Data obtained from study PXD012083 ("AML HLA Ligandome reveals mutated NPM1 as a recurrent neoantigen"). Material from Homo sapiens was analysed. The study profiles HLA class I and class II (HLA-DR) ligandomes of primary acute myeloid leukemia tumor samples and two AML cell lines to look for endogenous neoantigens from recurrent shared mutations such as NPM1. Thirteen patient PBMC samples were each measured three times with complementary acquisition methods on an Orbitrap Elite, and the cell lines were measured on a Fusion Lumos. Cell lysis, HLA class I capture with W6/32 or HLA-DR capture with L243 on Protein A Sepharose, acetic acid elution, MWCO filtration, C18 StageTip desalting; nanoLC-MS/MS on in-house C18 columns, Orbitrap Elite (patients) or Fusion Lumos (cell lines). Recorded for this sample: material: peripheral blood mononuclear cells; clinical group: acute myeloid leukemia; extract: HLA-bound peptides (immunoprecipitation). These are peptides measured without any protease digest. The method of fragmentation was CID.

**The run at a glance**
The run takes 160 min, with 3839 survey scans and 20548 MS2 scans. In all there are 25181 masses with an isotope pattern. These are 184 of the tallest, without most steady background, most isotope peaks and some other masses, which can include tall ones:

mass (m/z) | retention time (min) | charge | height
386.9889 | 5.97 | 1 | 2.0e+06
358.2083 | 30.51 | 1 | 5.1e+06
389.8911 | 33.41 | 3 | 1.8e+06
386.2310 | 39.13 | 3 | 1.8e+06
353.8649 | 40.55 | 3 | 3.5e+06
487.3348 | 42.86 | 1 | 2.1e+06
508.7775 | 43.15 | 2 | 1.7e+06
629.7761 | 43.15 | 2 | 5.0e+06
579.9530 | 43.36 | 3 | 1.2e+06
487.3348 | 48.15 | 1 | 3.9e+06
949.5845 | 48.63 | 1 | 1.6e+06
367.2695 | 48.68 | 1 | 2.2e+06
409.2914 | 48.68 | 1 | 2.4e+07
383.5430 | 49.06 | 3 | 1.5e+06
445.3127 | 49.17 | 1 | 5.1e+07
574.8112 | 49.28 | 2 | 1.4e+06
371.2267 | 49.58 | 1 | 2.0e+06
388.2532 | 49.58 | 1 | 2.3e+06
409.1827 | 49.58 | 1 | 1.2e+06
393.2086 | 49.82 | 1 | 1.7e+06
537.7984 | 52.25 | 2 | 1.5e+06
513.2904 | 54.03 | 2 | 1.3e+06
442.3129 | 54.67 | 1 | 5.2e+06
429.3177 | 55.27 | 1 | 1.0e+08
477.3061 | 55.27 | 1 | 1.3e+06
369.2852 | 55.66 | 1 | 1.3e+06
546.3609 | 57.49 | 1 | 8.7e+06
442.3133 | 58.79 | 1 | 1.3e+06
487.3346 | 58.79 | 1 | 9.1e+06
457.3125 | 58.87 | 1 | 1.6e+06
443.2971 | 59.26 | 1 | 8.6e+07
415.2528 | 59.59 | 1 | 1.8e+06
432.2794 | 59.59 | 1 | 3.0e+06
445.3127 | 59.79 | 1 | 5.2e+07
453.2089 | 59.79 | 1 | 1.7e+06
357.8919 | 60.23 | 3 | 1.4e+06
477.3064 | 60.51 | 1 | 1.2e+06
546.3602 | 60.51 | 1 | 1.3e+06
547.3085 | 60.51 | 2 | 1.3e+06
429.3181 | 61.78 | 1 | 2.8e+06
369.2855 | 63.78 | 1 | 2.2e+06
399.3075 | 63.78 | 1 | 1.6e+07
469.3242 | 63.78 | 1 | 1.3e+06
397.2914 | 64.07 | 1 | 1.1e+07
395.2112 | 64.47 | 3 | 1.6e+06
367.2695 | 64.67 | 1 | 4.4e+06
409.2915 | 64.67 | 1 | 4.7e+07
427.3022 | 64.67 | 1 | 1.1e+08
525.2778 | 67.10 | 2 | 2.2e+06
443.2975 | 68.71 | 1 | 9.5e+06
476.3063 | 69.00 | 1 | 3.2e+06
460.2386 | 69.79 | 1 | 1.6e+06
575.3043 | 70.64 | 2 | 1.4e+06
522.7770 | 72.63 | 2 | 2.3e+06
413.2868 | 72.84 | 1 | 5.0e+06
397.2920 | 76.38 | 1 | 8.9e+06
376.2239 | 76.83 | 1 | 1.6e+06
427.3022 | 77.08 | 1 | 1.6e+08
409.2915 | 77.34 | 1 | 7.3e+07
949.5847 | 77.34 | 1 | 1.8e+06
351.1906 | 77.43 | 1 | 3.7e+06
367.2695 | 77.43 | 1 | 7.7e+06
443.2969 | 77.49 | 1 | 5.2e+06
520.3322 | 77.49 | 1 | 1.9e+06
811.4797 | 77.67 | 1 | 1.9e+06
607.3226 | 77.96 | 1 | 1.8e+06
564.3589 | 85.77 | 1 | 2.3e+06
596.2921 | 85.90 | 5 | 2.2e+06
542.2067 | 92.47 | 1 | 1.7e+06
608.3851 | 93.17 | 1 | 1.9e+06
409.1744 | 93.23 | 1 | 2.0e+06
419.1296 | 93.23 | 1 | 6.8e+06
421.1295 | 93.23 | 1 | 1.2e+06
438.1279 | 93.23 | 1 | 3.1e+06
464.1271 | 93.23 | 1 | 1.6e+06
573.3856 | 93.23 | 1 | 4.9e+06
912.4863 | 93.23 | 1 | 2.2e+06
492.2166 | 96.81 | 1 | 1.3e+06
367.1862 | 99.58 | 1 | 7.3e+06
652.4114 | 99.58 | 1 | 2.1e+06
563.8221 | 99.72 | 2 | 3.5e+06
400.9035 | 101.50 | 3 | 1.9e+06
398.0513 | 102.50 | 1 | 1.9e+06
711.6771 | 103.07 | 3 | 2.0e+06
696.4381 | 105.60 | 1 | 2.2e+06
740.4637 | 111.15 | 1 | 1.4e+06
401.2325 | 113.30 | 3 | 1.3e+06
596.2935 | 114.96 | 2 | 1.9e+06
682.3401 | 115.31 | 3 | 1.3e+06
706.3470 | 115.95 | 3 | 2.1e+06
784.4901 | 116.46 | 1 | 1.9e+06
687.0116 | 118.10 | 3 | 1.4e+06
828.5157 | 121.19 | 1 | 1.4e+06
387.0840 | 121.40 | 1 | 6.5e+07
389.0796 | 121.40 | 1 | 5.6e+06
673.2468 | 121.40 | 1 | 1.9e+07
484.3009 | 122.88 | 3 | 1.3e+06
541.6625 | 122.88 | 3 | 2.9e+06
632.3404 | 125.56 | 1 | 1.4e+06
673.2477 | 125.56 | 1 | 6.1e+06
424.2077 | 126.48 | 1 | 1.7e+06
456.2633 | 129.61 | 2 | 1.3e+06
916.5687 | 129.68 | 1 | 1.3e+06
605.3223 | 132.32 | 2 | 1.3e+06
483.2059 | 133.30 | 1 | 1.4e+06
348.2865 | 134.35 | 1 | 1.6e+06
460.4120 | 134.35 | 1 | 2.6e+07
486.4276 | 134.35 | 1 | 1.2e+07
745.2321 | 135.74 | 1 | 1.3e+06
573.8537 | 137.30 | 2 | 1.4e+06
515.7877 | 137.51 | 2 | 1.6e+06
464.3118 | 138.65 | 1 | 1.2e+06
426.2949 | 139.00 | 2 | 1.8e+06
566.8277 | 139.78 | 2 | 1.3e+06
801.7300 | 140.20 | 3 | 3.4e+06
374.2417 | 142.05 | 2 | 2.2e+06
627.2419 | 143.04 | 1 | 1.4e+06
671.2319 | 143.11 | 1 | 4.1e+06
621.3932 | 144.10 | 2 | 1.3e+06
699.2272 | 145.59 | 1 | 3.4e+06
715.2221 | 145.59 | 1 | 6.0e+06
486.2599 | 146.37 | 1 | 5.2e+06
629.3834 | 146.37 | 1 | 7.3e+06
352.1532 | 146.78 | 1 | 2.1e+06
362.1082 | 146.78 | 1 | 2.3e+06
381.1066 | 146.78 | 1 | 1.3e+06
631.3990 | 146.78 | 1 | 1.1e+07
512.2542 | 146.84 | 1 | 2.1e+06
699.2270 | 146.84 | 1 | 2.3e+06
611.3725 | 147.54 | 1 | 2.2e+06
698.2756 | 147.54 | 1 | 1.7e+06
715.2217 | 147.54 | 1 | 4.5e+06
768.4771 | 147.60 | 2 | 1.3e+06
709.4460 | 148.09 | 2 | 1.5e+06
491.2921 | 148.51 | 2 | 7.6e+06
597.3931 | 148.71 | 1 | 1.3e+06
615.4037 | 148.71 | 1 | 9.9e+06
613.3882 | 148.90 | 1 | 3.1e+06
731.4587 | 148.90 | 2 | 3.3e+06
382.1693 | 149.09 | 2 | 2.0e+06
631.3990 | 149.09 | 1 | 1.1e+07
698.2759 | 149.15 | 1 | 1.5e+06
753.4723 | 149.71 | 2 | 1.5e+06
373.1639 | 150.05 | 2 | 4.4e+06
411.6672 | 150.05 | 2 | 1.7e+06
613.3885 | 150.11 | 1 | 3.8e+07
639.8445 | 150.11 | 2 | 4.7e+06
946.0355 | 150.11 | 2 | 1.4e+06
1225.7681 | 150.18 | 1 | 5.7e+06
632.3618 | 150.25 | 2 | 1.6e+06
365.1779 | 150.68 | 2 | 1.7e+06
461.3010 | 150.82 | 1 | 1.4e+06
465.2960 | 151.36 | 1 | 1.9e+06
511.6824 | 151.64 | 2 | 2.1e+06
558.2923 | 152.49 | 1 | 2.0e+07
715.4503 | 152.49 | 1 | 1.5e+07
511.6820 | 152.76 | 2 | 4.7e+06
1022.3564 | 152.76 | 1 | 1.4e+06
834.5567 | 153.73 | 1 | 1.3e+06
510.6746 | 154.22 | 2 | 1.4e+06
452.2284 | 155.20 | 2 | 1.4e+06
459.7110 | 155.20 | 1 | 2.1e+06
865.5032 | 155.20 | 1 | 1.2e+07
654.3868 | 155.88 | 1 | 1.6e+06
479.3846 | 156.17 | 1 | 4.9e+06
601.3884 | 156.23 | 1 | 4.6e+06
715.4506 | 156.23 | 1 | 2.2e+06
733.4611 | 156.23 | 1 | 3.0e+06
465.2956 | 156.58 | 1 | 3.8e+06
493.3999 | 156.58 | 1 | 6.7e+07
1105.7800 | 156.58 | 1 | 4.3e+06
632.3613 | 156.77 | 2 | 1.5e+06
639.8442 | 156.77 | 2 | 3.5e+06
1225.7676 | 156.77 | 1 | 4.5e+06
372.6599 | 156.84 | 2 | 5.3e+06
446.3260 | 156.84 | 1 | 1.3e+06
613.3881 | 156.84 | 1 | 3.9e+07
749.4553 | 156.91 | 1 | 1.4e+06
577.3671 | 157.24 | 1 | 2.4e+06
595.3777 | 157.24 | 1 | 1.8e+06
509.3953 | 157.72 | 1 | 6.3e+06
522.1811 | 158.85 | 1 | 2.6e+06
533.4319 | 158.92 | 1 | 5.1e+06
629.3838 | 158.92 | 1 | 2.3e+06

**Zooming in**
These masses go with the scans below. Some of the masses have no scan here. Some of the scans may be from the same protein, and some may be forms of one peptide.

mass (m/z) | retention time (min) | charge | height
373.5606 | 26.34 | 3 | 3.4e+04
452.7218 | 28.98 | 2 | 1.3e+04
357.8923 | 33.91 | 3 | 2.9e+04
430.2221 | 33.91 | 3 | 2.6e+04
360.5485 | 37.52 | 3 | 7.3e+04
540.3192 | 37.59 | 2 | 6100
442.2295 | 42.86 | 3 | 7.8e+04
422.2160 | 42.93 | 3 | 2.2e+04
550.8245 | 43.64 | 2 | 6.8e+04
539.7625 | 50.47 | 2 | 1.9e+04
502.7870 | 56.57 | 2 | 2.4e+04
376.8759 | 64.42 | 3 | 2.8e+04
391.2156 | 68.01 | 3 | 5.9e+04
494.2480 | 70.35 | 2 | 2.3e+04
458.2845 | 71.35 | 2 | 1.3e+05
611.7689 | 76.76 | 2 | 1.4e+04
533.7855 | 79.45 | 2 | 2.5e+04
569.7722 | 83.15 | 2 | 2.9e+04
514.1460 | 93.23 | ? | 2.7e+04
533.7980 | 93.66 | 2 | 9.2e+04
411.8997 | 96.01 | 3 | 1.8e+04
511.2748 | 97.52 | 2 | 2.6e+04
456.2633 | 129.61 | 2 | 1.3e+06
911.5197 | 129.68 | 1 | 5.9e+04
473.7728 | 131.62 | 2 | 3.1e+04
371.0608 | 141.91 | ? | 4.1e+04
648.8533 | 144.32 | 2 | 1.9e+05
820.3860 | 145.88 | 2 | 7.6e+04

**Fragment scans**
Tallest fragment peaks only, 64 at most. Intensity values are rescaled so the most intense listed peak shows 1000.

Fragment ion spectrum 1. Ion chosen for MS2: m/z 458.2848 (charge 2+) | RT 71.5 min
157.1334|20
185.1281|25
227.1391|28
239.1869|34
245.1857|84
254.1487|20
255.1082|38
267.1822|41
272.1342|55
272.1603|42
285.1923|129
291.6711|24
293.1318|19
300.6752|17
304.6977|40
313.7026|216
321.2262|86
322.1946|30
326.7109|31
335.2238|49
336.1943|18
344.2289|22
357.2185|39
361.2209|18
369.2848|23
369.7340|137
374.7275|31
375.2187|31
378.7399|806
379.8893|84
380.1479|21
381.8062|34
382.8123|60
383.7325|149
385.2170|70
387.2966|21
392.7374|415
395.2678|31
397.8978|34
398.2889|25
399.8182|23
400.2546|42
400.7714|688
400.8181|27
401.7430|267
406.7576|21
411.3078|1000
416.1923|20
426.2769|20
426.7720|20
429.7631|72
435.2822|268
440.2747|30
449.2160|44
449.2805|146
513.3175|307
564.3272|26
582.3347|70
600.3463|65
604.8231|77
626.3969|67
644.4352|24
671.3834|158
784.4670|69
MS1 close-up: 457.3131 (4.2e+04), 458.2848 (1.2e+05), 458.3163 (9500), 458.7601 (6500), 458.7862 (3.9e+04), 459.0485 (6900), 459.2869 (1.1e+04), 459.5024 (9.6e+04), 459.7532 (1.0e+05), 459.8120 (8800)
Interpretation: DRLKSALL
Certainty: 99%
Protein: Splicing factor 3A subunit 3 (SF3A3, Q12874)
Ion assignments: 245.1857 (y2), 254.1487 (int(SAL-H2O)), 255.1082 (b2-NH3), 272.1342 (b2), 272.1603 (int(SAL)), 291.6711 (b5-H2O++), 300.6752 (b5++), 336.1943 (b6++), 383.7325 (b7-H2O++), 385.2170 (b3), 392.7374 (b7++), 398.2889 (int(RLK)), 400.2546 (int(LKSA)), 400.7714 (y7++), 449.2805 (precursor-H2O++), 513.3175 (b4), 582.3347 (b5-H2O), 600.3463 (b5), 644.4352 (y6), 671.3834 (b6), 784.4670 (b7)

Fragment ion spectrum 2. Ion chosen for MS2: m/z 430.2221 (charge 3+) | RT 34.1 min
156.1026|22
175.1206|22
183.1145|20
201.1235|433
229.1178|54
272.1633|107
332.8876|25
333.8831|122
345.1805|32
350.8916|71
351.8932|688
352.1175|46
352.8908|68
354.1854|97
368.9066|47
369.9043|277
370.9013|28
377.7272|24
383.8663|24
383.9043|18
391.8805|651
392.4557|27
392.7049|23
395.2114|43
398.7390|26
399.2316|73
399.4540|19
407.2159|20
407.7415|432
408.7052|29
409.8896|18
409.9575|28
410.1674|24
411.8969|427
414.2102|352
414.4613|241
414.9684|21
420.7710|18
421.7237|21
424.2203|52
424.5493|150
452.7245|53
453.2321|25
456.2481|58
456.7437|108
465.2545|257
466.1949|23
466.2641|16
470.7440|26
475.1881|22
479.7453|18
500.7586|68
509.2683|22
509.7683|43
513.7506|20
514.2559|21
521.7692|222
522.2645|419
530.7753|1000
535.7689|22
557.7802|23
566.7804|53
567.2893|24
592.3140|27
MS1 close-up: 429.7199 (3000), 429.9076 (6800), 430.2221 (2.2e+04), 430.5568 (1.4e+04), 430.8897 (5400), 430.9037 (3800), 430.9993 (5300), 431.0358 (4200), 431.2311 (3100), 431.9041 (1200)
Interpretation: DIMDAQRRQR
Certainty: 85%
Protein: Signal recognition particle receptor subunit alpha (SRPRA, P08240)
Ion assignments: 175.1206 (y1), 201.1235 (a2), 229.1178 (b2), 354.1854 (y8+++), 391.8805 (y9+++), 399.2316 (y6-NH3++), 407.7415 (y6++), 424.2203 (precursor-H2O+++), 424.5493 (precursor-NH3+++), 456.2481 (y7-H2O++), 456.7437 (y7-NH3++), 465.2545 (y7++), 475.1881 (b4), 521.7692 (y8-H2O++), 522.2645 (y8-NH3++), 530.7753 (y8++), 557.7802 (b9++)

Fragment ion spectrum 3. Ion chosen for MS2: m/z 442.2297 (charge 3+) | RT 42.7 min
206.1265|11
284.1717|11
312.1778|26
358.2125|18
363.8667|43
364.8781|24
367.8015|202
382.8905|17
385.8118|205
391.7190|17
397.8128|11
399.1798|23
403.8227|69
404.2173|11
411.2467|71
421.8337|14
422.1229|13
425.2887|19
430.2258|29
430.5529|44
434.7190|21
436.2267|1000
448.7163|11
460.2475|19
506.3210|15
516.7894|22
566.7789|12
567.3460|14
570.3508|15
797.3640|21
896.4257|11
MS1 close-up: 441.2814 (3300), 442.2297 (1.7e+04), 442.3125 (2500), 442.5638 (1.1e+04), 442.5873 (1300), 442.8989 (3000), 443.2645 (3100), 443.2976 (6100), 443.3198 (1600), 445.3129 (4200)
Interpretation: EYLHSQGVVHR
Certainty: 99%
Protein: Ribosomal protein S6 kinase alpha-1 (RPS6KA1, Q15418)
Ion assignments: 206.1265 (y3++), 284.1717 (y5++), 312.1778 (y2), 391.7190 (y7++), 399.1798 (b7-H2O++), 411.2467 (y3), 436.2267 (precursor-H2O+++), 448.7163 (b8-H2O++), 460.2475 (y8++), 516.7894 (y9++), 566.7789 (b10-H2O++), 797.3640 (b7-H2O), 896.4257 (b8-H2O)

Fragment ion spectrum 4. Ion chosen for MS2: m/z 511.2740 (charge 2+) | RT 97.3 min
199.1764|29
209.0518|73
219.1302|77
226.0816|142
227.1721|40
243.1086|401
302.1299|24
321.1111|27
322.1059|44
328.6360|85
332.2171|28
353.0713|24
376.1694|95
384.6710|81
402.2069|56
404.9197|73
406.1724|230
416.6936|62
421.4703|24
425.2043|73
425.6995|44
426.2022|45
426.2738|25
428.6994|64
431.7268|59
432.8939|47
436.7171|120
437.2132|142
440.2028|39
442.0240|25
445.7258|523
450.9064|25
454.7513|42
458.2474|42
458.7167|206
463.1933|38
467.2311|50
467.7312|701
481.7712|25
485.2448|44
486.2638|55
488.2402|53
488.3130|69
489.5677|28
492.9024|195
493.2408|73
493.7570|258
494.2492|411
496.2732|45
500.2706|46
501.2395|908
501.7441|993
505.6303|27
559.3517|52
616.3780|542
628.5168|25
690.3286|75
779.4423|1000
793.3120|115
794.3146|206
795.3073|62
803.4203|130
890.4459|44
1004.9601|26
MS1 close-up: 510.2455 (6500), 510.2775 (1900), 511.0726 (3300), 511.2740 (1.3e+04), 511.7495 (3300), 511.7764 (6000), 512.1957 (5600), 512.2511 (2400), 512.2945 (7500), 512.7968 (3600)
Interpretation: NQYGARLSL
Certainty: 95%
Protein: Rho family-interacting cell polarization regulator 1 (RIPOR1, Q6ZS17)
Ion assignments: 219.1302 (y2), 226.0816 (b2-NH3), 243.1086 (b2), 332.2171 (y3), 402.2069 (b7++), 406.1724 (b3), 436.7171 (b8-H2O++), 437.2132 (b8-NH3++), 445.7258 (b8++), 463.1933 (b4), 488.3130 (y4), 559.3517 (y5), 616.3780 (y6), 690.3286 (b6), 779.4423 (y7), 803.4203 (b7), 890.4459 (b8)

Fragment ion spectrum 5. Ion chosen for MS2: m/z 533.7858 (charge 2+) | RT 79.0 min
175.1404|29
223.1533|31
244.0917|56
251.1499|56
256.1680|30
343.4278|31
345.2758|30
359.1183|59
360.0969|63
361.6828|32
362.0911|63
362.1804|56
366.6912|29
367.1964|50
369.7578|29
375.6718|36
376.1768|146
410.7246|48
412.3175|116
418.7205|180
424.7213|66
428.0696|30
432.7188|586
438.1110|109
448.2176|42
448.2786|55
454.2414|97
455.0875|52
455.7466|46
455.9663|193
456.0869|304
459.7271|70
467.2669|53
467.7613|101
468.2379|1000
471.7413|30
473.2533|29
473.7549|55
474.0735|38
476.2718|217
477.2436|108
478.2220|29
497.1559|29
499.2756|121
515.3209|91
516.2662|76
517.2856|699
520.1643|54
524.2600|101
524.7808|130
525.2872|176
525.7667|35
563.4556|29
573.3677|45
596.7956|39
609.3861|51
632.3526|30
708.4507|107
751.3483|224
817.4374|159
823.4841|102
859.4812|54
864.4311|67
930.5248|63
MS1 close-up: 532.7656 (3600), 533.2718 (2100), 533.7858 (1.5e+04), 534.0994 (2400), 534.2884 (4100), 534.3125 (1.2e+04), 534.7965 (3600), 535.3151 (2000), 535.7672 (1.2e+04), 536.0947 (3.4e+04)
Interpretation: DQDVRHLAL
Certainty: 99%
Protein: Dedicator of cytokinesis protein 10 (DOCK10, Q96BY6)
Ion assignments: 223.1533 (int(HL-CO)), 244.0917 (b2), 251.1499 (int(HL)), 359.1183 (b3), 376.1768 (b6++), 432.7188 (b7++), 459.7271 (b8-NH3++), 467.2669 (y8-H2O++), 467.7613 (y8-NH3++), 468.2379 (b8++), 476.2718 (y8++), 524.7808 (precursor-H2O++), 609.3861 (y5), 708.4507 (y6), 751.3483 (b6), 823.4841 (y7), 864.4311 (b7)

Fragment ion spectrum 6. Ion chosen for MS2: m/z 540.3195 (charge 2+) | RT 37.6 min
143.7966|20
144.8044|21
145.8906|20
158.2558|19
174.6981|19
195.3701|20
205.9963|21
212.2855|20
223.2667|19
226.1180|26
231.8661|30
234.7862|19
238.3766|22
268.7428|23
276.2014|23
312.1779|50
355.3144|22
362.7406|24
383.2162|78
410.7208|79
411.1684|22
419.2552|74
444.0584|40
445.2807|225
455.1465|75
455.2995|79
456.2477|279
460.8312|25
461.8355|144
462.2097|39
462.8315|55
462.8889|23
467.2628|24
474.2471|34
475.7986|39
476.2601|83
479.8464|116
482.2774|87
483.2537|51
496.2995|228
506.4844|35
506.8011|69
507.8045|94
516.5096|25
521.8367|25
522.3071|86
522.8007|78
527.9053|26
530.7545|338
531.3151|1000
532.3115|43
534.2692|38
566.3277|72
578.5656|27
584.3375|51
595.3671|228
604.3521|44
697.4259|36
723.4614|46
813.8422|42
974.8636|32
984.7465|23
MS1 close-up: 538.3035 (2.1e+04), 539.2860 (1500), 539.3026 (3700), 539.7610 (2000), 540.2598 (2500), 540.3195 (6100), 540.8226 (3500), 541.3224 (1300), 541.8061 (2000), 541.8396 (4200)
Interpretation: ELNKVLAHR
Certainty: 99%
Protein: Sestrin-1 (SESN1, Q9Y6P5)
Ion assignments: 312.1779 (y2), 383.2162 (y3), 419.2552 (y7++), 455.2995 (int(LNKV)), 467.2628 (b4-H2O), 475.7986 (y8++), 496.2995 (y4), 531.3151 (precursor-H2O++), 566.3277 (b5-H2O), 584.3375 (b5), 595.3671 (y5), 697.4259 (b6), 723.4614 (y6)

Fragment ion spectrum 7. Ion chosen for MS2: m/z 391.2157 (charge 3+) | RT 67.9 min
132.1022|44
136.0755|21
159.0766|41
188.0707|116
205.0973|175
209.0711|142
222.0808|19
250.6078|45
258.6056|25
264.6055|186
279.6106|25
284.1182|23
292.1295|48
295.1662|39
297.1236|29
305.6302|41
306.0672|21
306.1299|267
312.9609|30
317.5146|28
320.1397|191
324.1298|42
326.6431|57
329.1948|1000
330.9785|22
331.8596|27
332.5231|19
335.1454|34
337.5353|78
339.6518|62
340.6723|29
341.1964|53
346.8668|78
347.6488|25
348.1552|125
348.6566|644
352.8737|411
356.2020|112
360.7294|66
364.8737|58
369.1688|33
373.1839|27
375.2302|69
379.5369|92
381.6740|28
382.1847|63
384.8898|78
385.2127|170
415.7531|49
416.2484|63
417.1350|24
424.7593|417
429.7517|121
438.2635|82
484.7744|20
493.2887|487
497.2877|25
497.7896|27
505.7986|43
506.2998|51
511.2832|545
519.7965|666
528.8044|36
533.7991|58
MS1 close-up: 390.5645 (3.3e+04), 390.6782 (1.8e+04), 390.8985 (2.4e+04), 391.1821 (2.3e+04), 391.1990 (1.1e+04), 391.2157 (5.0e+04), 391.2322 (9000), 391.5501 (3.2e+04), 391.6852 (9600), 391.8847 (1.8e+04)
Interpretation: DAHQYLRLR
Certainty: 99%
Protein: Testis-specific Y-encoded-like protein 1 (TSPYL1, Q9H0U9)
Ion assignments: 136.0755 (immonium Y), 159.0766 (a2), 324.1298 (b3), 329.1948 (y7+++), 352.8737 (y8+++), 360.7294 (y5++), 385.2127 (precursor-H2O+++), 416.2484 (y6-NH3++), 424.7593 (y6++), 484.7744 (y7-NH3++), 493.2887 (y7++), 528.8044 (y8++)

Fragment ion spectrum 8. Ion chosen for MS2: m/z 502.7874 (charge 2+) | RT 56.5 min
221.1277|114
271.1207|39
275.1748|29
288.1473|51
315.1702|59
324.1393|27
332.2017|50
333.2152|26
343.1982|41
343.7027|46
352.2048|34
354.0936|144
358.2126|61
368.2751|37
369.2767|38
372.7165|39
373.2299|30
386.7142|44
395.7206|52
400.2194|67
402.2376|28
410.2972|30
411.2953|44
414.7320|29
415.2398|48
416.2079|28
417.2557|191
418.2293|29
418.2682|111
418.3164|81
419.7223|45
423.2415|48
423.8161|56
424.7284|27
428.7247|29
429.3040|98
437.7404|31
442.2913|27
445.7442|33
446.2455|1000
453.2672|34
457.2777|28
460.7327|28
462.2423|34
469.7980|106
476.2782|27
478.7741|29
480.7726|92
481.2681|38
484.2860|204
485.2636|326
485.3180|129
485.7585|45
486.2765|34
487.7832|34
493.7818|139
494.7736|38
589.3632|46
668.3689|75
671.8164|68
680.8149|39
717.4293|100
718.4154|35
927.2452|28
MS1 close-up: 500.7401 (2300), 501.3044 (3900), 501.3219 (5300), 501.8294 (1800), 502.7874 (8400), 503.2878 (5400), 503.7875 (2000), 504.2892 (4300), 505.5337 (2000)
Interpretation: no reliable match

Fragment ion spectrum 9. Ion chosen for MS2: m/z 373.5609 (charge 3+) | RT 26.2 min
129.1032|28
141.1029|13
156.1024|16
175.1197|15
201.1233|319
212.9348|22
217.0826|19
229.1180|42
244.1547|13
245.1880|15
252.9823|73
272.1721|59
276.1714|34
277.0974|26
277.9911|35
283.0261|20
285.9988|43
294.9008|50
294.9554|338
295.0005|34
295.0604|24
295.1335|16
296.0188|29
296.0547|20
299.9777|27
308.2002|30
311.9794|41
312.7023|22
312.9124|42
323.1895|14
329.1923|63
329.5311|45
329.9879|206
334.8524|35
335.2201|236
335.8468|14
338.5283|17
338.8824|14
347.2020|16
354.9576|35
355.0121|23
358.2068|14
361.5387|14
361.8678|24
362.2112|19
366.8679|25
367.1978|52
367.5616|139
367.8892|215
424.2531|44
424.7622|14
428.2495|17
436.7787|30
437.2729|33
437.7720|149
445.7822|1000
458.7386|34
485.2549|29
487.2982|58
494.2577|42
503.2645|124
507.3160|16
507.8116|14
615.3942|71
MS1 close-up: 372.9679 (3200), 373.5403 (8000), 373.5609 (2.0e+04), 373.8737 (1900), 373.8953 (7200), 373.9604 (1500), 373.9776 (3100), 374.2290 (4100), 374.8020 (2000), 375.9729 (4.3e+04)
Interpretation: DIFKKSKPR
Certainty: 99%
Protein: Inner centromere protein (INCENP, Q9NQS7)
Ion assignments: 175.1197 (y1), 201.1233 (a2), 229.1180 (b2), 244.1547 (y4++), 272.1721 (y2), 276.1714 (int(FK)), 308.2002 (y5++), 335.2201 (y8+++), 367.5616 (precursor-H2O+++), 367.8892 (precursor-NH3+++), 424.2531 (b7++), 436.7787 (y7-H2O++), 437.2729 (y7-NH3++), 445.7822 (y7++), 487.2982 (y4), 615.3942 (y5)

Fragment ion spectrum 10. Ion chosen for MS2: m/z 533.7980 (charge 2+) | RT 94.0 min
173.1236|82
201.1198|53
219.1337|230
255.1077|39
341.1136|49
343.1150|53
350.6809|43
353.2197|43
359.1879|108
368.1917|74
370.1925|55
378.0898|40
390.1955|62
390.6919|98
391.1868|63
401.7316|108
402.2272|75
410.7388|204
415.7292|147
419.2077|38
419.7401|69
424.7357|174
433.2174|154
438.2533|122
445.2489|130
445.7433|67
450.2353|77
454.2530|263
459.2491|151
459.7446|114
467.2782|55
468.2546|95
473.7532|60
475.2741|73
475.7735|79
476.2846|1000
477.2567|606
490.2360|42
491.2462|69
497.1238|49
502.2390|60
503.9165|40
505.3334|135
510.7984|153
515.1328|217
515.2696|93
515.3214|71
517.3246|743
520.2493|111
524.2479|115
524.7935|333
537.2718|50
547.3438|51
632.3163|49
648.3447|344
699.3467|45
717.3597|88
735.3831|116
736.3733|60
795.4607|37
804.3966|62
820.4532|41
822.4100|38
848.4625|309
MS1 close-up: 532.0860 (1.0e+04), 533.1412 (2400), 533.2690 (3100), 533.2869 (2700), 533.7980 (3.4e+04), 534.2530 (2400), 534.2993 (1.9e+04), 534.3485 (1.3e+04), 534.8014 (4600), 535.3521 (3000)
Interpretation: DRFTKSISI
Certainty: 99%
Protein: Lanosterol synthase (LSS, P48449)
Ion assignments: 201.1198 (y2-H2O), 219.1337 (y2), 255.1077 (b2-NH3), 359.1879 (b6-H2O++), 368.1917 (b6++), 415.7292 (b7-H2O++), 419.2077 (b3), 424.7357 (b7++), 459.2491 (b8-H2O++), 459.7446 (b8-NH3++), 467.2782 (y8-H2O++), 468.2546 (b8++), 476.2846 (y8++), 502.2390 (b4-H2O), 520.2493 (b4), 524.7935 (precursor-H2O++), 547.3438 (y5), 648.3447 (b5), 717.3597 (b6-H2O), 735.3831 (b6), 795.4607 (y7), 848.4625 (b7)

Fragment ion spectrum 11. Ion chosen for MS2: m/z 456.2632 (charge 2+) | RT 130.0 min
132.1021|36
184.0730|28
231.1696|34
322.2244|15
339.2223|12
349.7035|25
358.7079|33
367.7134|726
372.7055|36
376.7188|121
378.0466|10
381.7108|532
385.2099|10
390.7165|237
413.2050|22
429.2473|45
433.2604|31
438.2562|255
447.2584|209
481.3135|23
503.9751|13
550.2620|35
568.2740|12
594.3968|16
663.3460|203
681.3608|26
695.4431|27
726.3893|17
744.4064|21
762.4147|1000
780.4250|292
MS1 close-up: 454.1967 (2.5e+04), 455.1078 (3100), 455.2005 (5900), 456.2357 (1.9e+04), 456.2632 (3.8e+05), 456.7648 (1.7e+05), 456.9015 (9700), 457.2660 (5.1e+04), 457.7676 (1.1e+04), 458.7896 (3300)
Interpretation: ESTLHLVL
Certainty: 99%
Protein: Ubiquitin-ribosomal protein eL40 fusion protein (UBA52, P62987) (or a close relative)
Ion assignments: 132.1021 (y1), 231.1696 (y2), 339.2223 (y6-H2O++), 381.7108 (b7-H2O++), 390.7165 (b7++), 413.2050 (b4-H2O), 447.2584 (precursor-H2O++), 481.3135 (y4), 550.2620 (b5-H2O), 568.2740 (b5), 594.3968 (y5), 663.3460 (b6-H2O), 681.3608 (b6), 695.4431 (y6), 762.4147 (b7-H2O), 780.4250 (b7)

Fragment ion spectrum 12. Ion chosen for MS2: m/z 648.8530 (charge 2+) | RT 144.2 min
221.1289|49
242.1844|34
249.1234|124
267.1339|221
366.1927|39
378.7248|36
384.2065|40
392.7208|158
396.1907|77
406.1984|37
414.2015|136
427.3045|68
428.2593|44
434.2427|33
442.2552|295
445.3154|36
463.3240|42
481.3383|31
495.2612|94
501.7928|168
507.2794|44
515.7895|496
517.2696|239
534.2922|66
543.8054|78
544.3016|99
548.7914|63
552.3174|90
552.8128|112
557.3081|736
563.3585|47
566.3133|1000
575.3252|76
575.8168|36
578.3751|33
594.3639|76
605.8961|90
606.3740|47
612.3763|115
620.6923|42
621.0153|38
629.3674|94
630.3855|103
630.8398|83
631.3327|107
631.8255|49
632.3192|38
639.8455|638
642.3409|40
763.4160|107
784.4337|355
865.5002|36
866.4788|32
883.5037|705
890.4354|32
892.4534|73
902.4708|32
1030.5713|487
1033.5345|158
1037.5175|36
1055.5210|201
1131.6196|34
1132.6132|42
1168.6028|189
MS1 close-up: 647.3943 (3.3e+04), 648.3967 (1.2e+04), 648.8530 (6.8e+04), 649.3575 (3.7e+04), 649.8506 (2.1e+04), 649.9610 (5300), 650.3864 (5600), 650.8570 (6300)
Interpretation: KLYELHVFTF
Certainty: 99%
Protein: RNA polymerase II subunit A C-terminal domain phosphatase (CTDP1, Q9Y5B0)
Ion assignments: 242.1844 (b2), 249.1234 (y2-H2O), 267.1339 (y2), 384.2065 (b6-NH3++), 392.7208 (b6++), 396.1907 (y3-H2O), 406.1984 (int(LYE)), 414.2015 (y3), 442.2552 (b7++), 495.2612 (y4-H2O), 507.2794 (b8-NH3++), 515.7895 (b8++), 517.2696 (b4-NH3), 534.2922 (b4), 557.3081 (b9-H2O++), 566.3133 (b9++), 629.3674 (b5-H2O), 632.3192 (y5-H2O), 639.8455 (precursor-H2O++), 763.4160 (y6), 784.4337 (b6), 865.5002 (b7-H2O), 866.4788 (b7-NH3), 883.5037 (b7), 892.4534 (y7), 1030.5713 (b8), 1037.5175 (y8-H2O), 1055.5210 (y8), 1131.6196 (b9), 1132.6132 (b9 iso1), 1168.6028 (y9)

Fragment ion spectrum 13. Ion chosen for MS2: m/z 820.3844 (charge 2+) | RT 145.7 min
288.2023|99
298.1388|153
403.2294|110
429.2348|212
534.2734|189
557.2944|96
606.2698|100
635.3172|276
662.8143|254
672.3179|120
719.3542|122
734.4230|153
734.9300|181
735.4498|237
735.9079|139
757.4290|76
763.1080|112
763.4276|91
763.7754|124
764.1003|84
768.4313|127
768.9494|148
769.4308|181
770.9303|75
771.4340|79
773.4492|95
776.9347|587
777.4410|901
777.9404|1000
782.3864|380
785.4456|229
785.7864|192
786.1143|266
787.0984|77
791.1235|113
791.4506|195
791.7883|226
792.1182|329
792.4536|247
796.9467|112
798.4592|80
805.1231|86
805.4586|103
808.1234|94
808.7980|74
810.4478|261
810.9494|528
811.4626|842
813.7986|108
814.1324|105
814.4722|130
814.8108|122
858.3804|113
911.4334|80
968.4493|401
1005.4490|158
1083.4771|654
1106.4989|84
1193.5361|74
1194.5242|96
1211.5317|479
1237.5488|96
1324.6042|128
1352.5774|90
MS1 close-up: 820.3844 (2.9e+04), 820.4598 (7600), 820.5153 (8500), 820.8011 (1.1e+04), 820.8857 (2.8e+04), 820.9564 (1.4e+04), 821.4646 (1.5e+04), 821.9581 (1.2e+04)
Interpretation: no peptide assigned

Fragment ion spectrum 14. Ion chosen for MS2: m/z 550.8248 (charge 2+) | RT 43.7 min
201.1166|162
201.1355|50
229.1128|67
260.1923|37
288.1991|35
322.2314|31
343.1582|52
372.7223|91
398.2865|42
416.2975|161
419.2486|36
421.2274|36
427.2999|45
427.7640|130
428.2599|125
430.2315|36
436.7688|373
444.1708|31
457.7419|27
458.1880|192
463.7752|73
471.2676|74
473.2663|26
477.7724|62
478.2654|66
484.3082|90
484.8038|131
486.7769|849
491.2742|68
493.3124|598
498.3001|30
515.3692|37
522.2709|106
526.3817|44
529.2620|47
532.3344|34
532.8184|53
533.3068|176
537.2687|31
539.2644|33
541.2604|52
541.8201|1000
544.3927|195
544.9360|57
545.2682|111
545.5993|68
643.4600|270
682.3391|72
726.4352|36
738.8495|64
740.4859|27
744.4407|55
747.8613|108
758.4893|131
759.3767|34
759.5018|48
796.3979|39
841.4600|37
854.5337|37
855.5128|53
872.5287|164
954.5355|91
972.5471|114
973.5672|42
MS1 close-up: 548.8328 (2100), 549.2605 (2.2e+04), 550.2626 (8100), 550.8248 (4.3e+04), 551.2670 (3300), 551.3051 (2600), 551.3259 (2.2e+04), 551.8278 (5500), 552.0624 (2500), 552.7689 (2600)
Interpretation: DINDVKRLK
Certainty: 99%
Protein: Inorganic pyrophosphatase (PPA1, Q15181)
Ion assignments: 260.1923 (y2), 322.2314 (y5++), 343.1582 (b3), 398.2865 (y3-H2O), 416.2975 (y3), 421.2274 (b7++), 427.7640 (y7-H2O++), 428.2599 (y7-NH3++), 436.7688 (y7++), 458.1880 (b4), 477.7724 (b8++), 484.3082 (y8-H2O++), 484.8038 (y8-NH3++), 493.3124 (y8++), 526.3817 (y4-H2O), 541.8201 (precursor-H2O++), 544.3927 (y4), 643.4600 (y5), 740.4859 (y6-H2O), 758.4893 (y6), 841.4600 (b7), 855.5128 (y7-NH3), 872.5287 (y7), 954.5355 (b8)

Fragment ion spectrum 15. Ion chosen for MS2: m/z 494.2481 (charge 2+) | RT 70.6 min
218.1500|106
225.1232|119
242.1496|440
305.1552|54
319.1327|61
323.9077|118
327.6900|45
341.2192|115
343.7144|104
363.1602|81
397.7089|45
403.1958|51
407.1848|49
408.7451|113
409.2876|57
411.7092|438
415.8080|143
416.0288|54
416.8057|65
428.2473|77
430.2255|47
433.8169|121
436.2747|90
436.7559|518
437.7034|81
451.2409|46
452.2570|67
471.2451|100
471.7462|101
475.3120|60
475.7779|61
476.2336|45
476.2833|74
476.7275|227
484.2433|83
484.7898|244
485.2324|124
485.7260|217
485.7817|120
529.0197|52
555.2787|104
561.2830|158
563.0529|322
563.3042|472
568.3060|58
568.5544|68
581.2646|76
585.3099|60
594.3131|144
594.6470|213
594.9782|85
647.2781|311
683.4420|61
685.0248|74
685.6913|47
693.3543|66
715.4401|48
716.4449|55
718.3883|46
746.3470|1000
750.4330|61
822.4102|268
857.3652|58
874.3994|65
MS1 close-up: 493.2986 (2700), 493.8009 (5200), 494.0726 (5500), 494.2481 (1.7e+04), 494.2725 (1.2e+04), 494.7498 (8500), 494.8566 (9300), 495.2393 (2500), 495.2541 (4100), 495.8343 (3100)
Interpretation: IQVSHQEF
Certainty: 99%
Protein: Programmed cell death 6-interacting protein (PDCD6IP, Q8WUM4)
Ion assignments: 225.1232 (b2-NH3), 242.1496 (b2), 341.2192 (b3), 403.1958 (b7-NH3++), 411.7092 (b7++), 428.2473 (b4), 437.7034 (y7++), 485.7260 (precursor-NH3++), 647.2781 (y5), 746.3470 (y6), 822.4102 (b7), 857.3652 (y7-NH3), 874.3994 (y7)

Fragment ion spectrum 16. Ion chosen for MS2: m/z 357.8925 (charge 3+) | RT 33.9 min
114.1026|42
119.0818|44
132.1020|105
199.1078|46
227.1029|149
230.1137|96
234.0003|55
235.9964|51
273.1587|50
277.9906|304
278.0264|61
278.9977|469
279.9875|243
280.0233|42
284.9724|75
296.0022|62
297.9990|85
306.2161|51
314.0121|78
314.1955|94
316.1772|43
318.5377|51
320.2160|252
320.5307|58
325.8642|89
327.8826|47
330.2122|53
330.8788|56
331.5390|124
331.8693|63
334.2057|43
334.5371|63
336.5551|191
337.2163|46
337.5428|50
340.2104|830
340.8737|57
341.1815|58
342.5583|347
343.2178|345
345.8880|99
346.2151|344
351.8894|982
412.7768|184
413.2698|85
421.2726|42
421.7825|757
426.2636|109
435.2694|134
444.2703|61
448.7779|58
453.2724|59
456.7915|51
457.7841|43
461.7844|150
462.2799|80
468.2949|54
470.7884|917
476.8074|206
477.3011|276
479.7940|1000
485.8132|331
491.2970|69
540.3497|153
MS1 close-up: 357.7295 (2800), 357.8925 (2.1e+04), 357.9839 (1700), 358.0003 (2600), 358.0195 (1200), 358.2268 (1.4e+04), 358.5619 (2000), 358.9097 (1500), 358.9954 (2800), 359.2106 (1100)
Interpretation: TQNKRKIAL
Certainty: 95%
Protein: mRNA cap guanine-N(7) methyltransferase (RNMT, O43148)
Ion assignments: 132.1020 (y1), 230.1137 (b2), 351.8894 (precursor-H2O+++), 413.2698 (y7-NH3++), 421.7825 (y7++), 426.2636 (b7-H2O++), 435.2694 (b7++), 461.7844 (b8-H2O++), 462.2799 (b8-NH3++), 470.7884 (b8++), 477.3011 (y8-NH3++), 485.8132 (y8++)

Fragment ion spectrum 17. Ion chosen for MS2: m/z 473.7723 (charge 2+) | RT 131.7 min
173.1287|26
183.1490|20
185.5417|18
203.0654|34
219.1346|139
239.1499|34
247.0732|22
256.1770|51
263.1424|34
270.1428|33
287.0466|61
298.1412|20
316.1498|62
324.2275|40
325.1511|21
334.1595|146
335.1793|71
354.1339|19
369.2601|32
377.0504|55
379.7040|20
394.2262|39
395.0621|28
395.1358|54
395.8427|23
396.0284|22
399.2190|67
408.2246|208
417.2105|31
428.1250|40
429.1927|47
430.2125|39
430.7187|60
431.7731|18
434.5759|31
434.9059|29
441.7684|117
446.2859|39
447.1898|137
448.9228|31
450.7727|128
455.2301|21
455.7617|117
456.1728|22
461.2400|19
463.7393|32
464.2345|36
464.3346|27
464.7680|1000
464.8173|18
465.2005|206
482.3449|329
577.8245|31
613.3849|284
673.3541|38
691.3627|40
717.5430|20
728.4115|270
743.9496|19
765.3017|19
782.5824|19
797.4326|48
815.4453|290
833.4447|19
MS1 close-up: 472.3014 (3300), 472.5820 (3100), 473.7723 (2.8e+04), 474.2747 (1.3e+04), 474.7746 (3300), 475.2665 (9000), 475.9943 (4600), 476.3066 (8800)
Interpretation: VRLIMDSL
Certainty: 99%
Protein: Mitofusin-2 (MFN2, O95140)
Ion assignments: 203.0654 (int(DS)), 219.1346 (y2), 239.1499 (b2-NH3), 247.0732 (int(MD)), 256.1770 (b2), 316.1498 (y3-H2O), 334.1595 (y3), 369.2601 (b3), 399.2190 (b7-H2O++), 408.2246 (b7++), 447.1898 (y4-H2O), 464.3346 (b4-H2O), 464.7680 (precursor-H2O++), 465.2005 (y4), 482.3449 (b4), 613.3849 (b5), 673.3541 (y6-H2O), 691.3627 (y6), 728.4115 (b6), 797.4326 (b7-H2O), 815.4453 (b7)

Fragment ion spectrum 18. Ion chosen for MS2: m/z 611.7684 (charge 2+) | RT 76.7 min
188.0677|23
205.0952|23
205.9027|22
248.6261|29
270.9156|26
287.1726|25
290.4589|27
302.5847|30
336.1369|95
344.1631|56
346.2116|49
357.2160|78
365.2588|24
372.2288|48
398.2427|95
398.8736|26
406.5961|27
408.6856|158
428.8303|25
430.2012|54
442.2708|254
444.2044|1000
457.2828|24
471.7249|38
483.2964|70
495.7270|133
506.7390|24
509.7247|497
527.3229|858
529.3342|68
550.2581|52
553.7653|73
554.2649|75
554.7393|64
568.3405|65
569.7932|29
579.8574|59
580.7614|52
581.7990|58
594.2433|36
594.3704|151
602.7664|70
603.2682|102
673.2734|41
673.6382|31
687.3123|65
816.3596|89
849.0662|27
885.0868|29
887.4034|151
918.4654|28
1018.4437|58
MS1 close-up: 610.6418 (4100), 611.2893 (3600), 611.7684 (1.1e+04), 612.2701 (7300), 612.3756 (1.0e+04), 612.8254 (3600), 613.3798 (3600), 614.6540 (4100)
Interpretation: RTYEHEAMW
Certainty: 99%
Protein: Serine-protein kinase ATM (ATM, Q13315)
Ion assignments: 205.0952 (y1), 336.1369 (y2), 344.1631 (b5++), 408.6856 (b6++), 444.2044 (b7++), 509.7247 (b8++), 550.2581 (b4), 602.7664 (precursor-H2O++), 603.2682 (precursor-H2O++ iso1), 673.2734 (y5), 687.3123 (b5), 816.3596 (b6), 887.4034 (b7), 1018.4437 (b8)

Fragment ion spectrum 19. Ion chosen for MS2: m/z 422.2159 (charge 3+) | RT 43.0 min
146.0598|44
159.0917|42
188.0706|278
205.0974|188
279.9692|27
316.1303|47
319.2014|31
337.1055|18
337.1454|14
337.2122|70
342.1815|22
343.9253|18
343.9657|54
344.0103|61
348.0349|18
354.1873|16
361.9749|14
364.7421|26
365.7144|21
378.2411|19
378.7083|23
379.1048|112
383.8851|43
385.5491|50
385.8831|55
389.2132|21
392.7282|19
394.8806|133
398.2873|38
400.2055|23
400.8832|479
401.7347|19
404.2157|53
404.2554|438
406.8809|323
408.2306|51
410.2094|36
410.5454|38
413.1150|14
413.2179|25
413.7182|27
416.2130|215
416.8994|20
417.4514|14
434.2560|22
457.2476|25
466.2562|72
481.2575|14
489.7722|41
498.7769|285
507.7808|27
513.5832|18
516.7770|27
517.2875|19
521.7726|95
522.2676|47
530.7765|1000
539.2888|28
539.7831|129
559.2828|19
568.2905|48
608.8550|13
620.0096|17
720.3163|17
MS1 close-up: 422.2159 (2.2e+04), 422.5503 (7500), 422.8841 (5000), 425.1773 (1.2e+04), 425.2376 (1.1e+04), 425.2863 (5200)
Interpretation: RLKM[+15.9949]KEEEW
Certainty: 99%
Protein: Paired amphipathic helix protein Sin3a (SIN3A, Q96ST3)
Ion assignments: 159.0917 (immonium W), 205.0974 (y1), 316.1303 (y2-H2O), 337.2122 (b5++), 392.7282 (b6-H2O++), 398.2873 (b3), 400.8832 (precursor-CH4SO+++), 401.7347 (b6++), 416.2130 (precursor-H2O+++), 457.2476 (b7-H2O++), 466.2562 (b7++), 521.7726 (b8-H2O++), 522.2676 (b8-NH3++), 530.7765 (b8++), 720.3163 (y5)

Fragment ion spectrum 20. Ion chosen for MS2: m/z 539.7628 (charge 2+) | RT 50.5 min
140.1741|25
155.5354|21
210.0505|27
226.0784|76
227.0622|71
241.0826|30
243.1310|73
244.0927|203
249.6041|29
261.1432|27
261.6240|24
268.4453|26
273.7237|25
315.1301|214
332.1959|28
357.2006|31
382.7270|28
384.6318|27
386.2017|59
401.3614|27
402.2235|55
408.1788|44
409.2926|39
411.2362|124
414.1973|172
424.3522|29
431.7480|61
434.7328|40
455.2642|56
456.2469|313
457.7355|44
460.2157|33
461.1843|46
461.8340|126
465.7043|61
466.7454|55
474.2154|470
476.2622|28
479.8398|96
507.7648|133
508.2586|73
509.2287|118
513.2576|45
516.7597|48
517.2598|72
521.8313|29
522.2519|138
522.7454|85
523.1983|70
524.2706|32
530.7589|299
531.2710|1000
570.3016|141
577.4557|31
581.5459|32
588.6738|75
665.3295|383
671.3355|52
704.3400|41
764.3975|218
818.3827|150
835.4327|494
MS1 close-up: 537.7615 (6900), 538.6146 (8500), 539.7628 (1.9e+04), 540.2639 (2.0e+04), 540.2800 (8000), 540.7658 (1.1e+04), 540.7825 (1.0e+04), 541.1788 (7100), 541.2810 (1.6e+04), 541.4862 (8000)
Interpretation: DQAVRTM[+15.9949]EI
Certainty: 99%
Protein: Bridging integrator 2 (BIN2, Q9UBW5)
Ion assignments: 243.1310 (y2-H2O), 244.0927 (b2), 261.1432 (y2), 315.1301 (b3), 386.2017 (a4), 408.1788 (y3), 414.1973 (b4), 465.7043 (b8-NH3++), 474.2154 (b8++), 507.7648 (precursor-CH4SO++), 509.2287 (y4), 530.7589 (precursor-H2O++), 570.3016 (b5), 665.3295 (y5), 764.3975 (y6), 818.3827 (b7), 835.4327 (y7)

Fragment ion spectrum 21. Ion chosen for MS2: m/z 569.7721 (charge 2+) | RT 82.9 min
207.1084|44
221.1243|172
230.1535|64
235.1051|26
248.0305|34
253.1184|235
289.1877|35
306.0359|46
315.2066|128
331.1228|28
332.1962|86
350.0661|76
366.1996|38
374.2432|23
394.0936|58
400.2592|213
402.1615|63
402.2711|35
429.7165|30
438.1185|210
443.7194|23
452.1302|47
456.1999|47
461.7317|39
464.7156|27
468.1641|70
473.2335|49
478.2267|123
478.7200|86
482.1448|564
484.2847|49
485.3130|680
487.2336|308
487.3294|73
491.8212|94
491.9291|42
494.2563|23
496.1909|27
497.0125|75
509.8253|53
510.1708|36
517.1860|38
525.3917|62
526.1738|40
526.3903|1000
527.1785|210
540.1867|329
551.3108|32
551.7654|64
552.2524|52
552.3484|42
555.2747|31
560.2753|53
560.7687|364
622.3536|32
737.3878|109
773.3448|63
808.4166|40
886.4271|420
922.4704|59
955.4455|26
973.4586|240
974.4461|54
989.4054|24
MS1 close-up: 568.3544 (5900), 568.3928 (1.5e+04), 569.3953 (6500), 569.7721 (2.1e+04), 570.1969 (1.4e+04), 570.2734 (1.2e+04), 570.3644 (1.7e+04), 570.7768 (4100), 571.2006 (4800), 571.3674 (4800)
Interpretation: DTNADKQLSF
Certainty: 99%
Protein: Protein S100-A9 (S100A9, P06702)
Ion assignments: 235.1051 (y2-H2O), 253.1184 (y2), 331.1228 (b3), 366.1996 (y3), 402.1615 (b4), 443.7194 (b8++), 461.7317 (y8++), 478.2267 (b9-H2O++), 478.7200 (b9-NH3++), 487.2336 (b9++), 494.2563 (y4), 517.1860 (b5), 560.7687 (precursor-H2O++), 622.3536 (y5), 737.3878 (y6), 773.3448 (b7), 808.4166 (y7), 886.4271 (b8), 922.4704 (y8), 955.4455 (b9-H2O), 973.4586 (b9)

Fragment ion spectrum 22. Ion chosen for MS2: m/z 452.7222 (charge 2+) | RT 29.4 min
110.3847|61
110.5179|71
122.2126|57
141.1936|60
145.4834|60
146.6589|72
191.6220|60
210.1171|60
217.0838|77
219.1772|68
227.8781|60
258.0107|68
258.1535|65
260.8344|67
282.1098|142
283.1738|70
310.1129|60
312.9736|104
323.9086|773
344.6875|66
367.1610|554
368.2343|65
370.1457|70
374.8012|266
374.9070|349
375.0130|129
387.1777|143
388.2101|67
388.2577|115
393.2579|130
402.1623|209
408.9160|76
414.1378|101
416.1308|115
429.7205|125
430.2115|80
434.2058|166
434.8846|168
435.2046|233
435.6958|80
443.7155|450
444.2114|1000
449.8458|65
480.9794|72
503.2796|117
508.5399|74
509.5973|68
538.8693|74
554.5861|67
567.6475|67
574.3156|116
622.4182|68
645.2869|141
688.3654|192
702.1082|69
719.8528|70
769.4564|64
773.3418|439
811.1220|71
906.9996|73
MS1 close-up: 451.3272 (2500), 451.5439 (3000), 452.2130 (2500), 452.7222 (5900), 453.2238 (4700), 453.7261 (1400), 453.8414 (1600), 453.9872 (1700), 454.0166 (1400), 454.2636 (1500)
Relative to scan 21, the neutral mass is about 234.10 Da lighter. Recurring here: scan 21's b4 and b7. Shifted by that mass, divided by the ion's charge: scan 21's y5 to 388.2577 (y3 here), y6 to 503.2796 (y4 here), y7 to 574.3156 (y5 here), y8 to 688.3654 (y6 here), y8++ to 344.6875 (y6++ here).
Interpretation: DTNADKQL
Certainty: 99%
Protein: Protein S100-A9 (S100A9, P06702)
Ion assignments: 217.0838 (b2), 344.6875 (y6++), 387.1777 (b7++), 388.2577 (y3), 402.1623 (b4), 443.7155 (precursor-H2O++), 444.2114 (precursor-NH3++), 503.2796 (y4), 574.3156 (y5), 645.2869 (b6), 688.3654 (y6), 773.3418 (b7)

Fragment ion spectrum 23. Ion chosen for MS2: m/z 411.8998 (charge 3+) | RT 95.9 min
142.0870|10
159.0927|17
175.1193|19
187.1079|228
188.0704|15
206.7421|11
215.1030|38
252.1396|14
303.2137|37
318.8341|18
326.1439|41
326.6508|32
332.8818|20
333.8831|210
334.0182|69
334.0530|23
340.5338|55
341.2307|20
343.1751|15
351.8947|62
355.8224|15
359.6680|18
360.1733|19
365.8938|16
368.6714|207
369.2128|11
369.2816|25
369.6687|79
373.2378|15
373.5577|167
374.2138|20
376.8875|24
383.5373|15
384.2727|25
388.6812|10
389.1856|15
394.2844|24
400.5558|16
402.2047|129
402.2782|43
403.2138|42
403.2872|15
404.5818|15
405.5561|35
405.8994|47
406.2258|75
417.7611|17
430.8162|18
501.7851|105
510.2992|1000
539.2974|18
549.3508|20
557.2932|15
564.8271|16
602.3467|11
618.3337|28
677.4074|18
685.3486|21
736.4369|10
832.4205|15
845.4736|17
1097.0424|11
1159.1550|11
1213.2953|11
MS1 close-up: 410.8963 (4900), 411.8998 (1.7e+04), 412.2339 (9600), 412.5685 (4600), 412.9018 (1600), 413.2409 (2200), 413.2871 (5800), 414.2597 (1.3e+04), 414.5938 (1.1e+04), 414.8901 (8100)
Interpretation: DVWRQFVKR
Certainty: 99%
Protein: Long-chain fatty acid transport protein 2 (SLC27A2, O14975)
Ion assignments: 159.0927 (immonium W), 175.1193 (y1), 187.1079 (a2), 215.1030 (b2), 303.2137 (y2), 340.5338 (y7+++), 343.1751 (b5++), 373.5577 (y8+++), 384.2727 (y3-H2O), 402.2782 (y3), 405.8994 (precursor-H2O+++), 406.2258 (precursor-NH3+++), 501.7851 (y7-NH3++), 510.2992 (y7++), 549.3508 (y4), 557.2932 (b4), 677.4074 (y5), 685.3486 (b5), 832.4205 (b6)

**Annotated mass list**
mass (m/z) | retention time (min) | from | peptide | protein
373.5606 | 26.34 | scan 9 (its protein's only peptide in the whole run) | DIFKKSKPR | INCENP (rests on one peptide)
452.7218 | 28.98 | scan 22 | DTNADKQL | S100A9
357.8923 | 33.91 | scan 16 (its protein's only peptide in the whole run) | TQNKRKIAL | RNMT (rests on one peptide)
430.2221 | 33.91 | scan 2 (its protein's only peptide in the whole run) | DIMDAQRRQR | SRPRA (rests on one peptide)
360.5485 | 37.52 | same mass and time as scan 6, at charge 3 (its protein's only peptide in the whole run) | ELNKVLAHR | SESN1 (rests on one peptide)
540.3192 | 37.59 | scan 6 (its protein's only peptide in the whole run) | ELNKVLAHR | SESN1 (rests on one peptide)
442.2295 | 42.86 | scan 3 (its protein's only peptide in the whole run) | EYLHSQGVVHR | RPS6KA1 (rests on one peptide)
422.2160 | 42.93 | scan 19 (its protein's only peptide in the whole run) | RLKM[+15.9949]KEEEW | SIN3A (rests on one peptide)
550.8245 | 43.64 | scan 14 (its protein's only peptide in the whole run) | DINDVKRLK | PPA1 (rests on one peptide)
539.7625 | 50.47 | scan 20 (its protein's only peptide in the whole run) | DQAVRTM[+15.9949]EI | BIN2 (rests on one peptide)
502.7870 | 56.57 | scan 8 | no label | -
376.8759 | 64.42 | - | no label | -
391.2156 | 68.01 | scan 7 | DAHQYLRLR | TSPYL1
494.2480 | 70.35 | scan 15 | IQVSHQEF | PDCD6IP
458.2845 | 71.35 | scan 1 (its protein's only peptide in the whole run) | DRLKSALL | SF3A3 (rests on one peptide)
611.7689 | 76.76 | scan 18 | RTYEHEAMW | ATM
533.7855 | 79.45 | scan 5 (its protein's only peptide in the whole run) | DQDVRHLAL | DOCK10 (rests on one peptide)
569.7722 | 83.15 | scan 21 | DTNADKQLSF | S100A9
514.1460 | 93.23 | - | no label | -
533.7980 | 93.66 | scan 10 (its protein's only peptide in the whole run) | DRFTKSISI | LSS (rests on one peptide)
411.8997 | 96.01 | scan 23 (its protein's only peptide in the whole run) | DVWRQFVKR | SLC27A2 (rests on one peptide)
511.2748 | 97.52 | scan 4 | NQYGARLSL | RIPOR1
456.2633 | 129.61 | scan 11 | ESTLHLVL | UBA52 (or a close relative)
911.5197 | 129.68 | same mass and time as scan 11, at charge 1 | ESTLHLVL | UBA52 (or a close relative)
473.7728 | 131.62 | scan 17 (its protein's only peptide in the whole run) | VRLIMDSL | MFN2 (rests on one peptide)
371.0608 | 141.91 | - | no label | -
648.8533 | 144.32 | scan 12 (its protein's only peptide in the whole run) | KLYELHVFTF | CTDP1 (rests on one peptide)
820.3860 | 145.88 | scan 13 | no label | -

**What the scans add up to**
- Scans 21 and 22: 2 peptides of Protein S100-A9 (S100A9, P06702). These scans cover residues 67-76 of its 114 residues.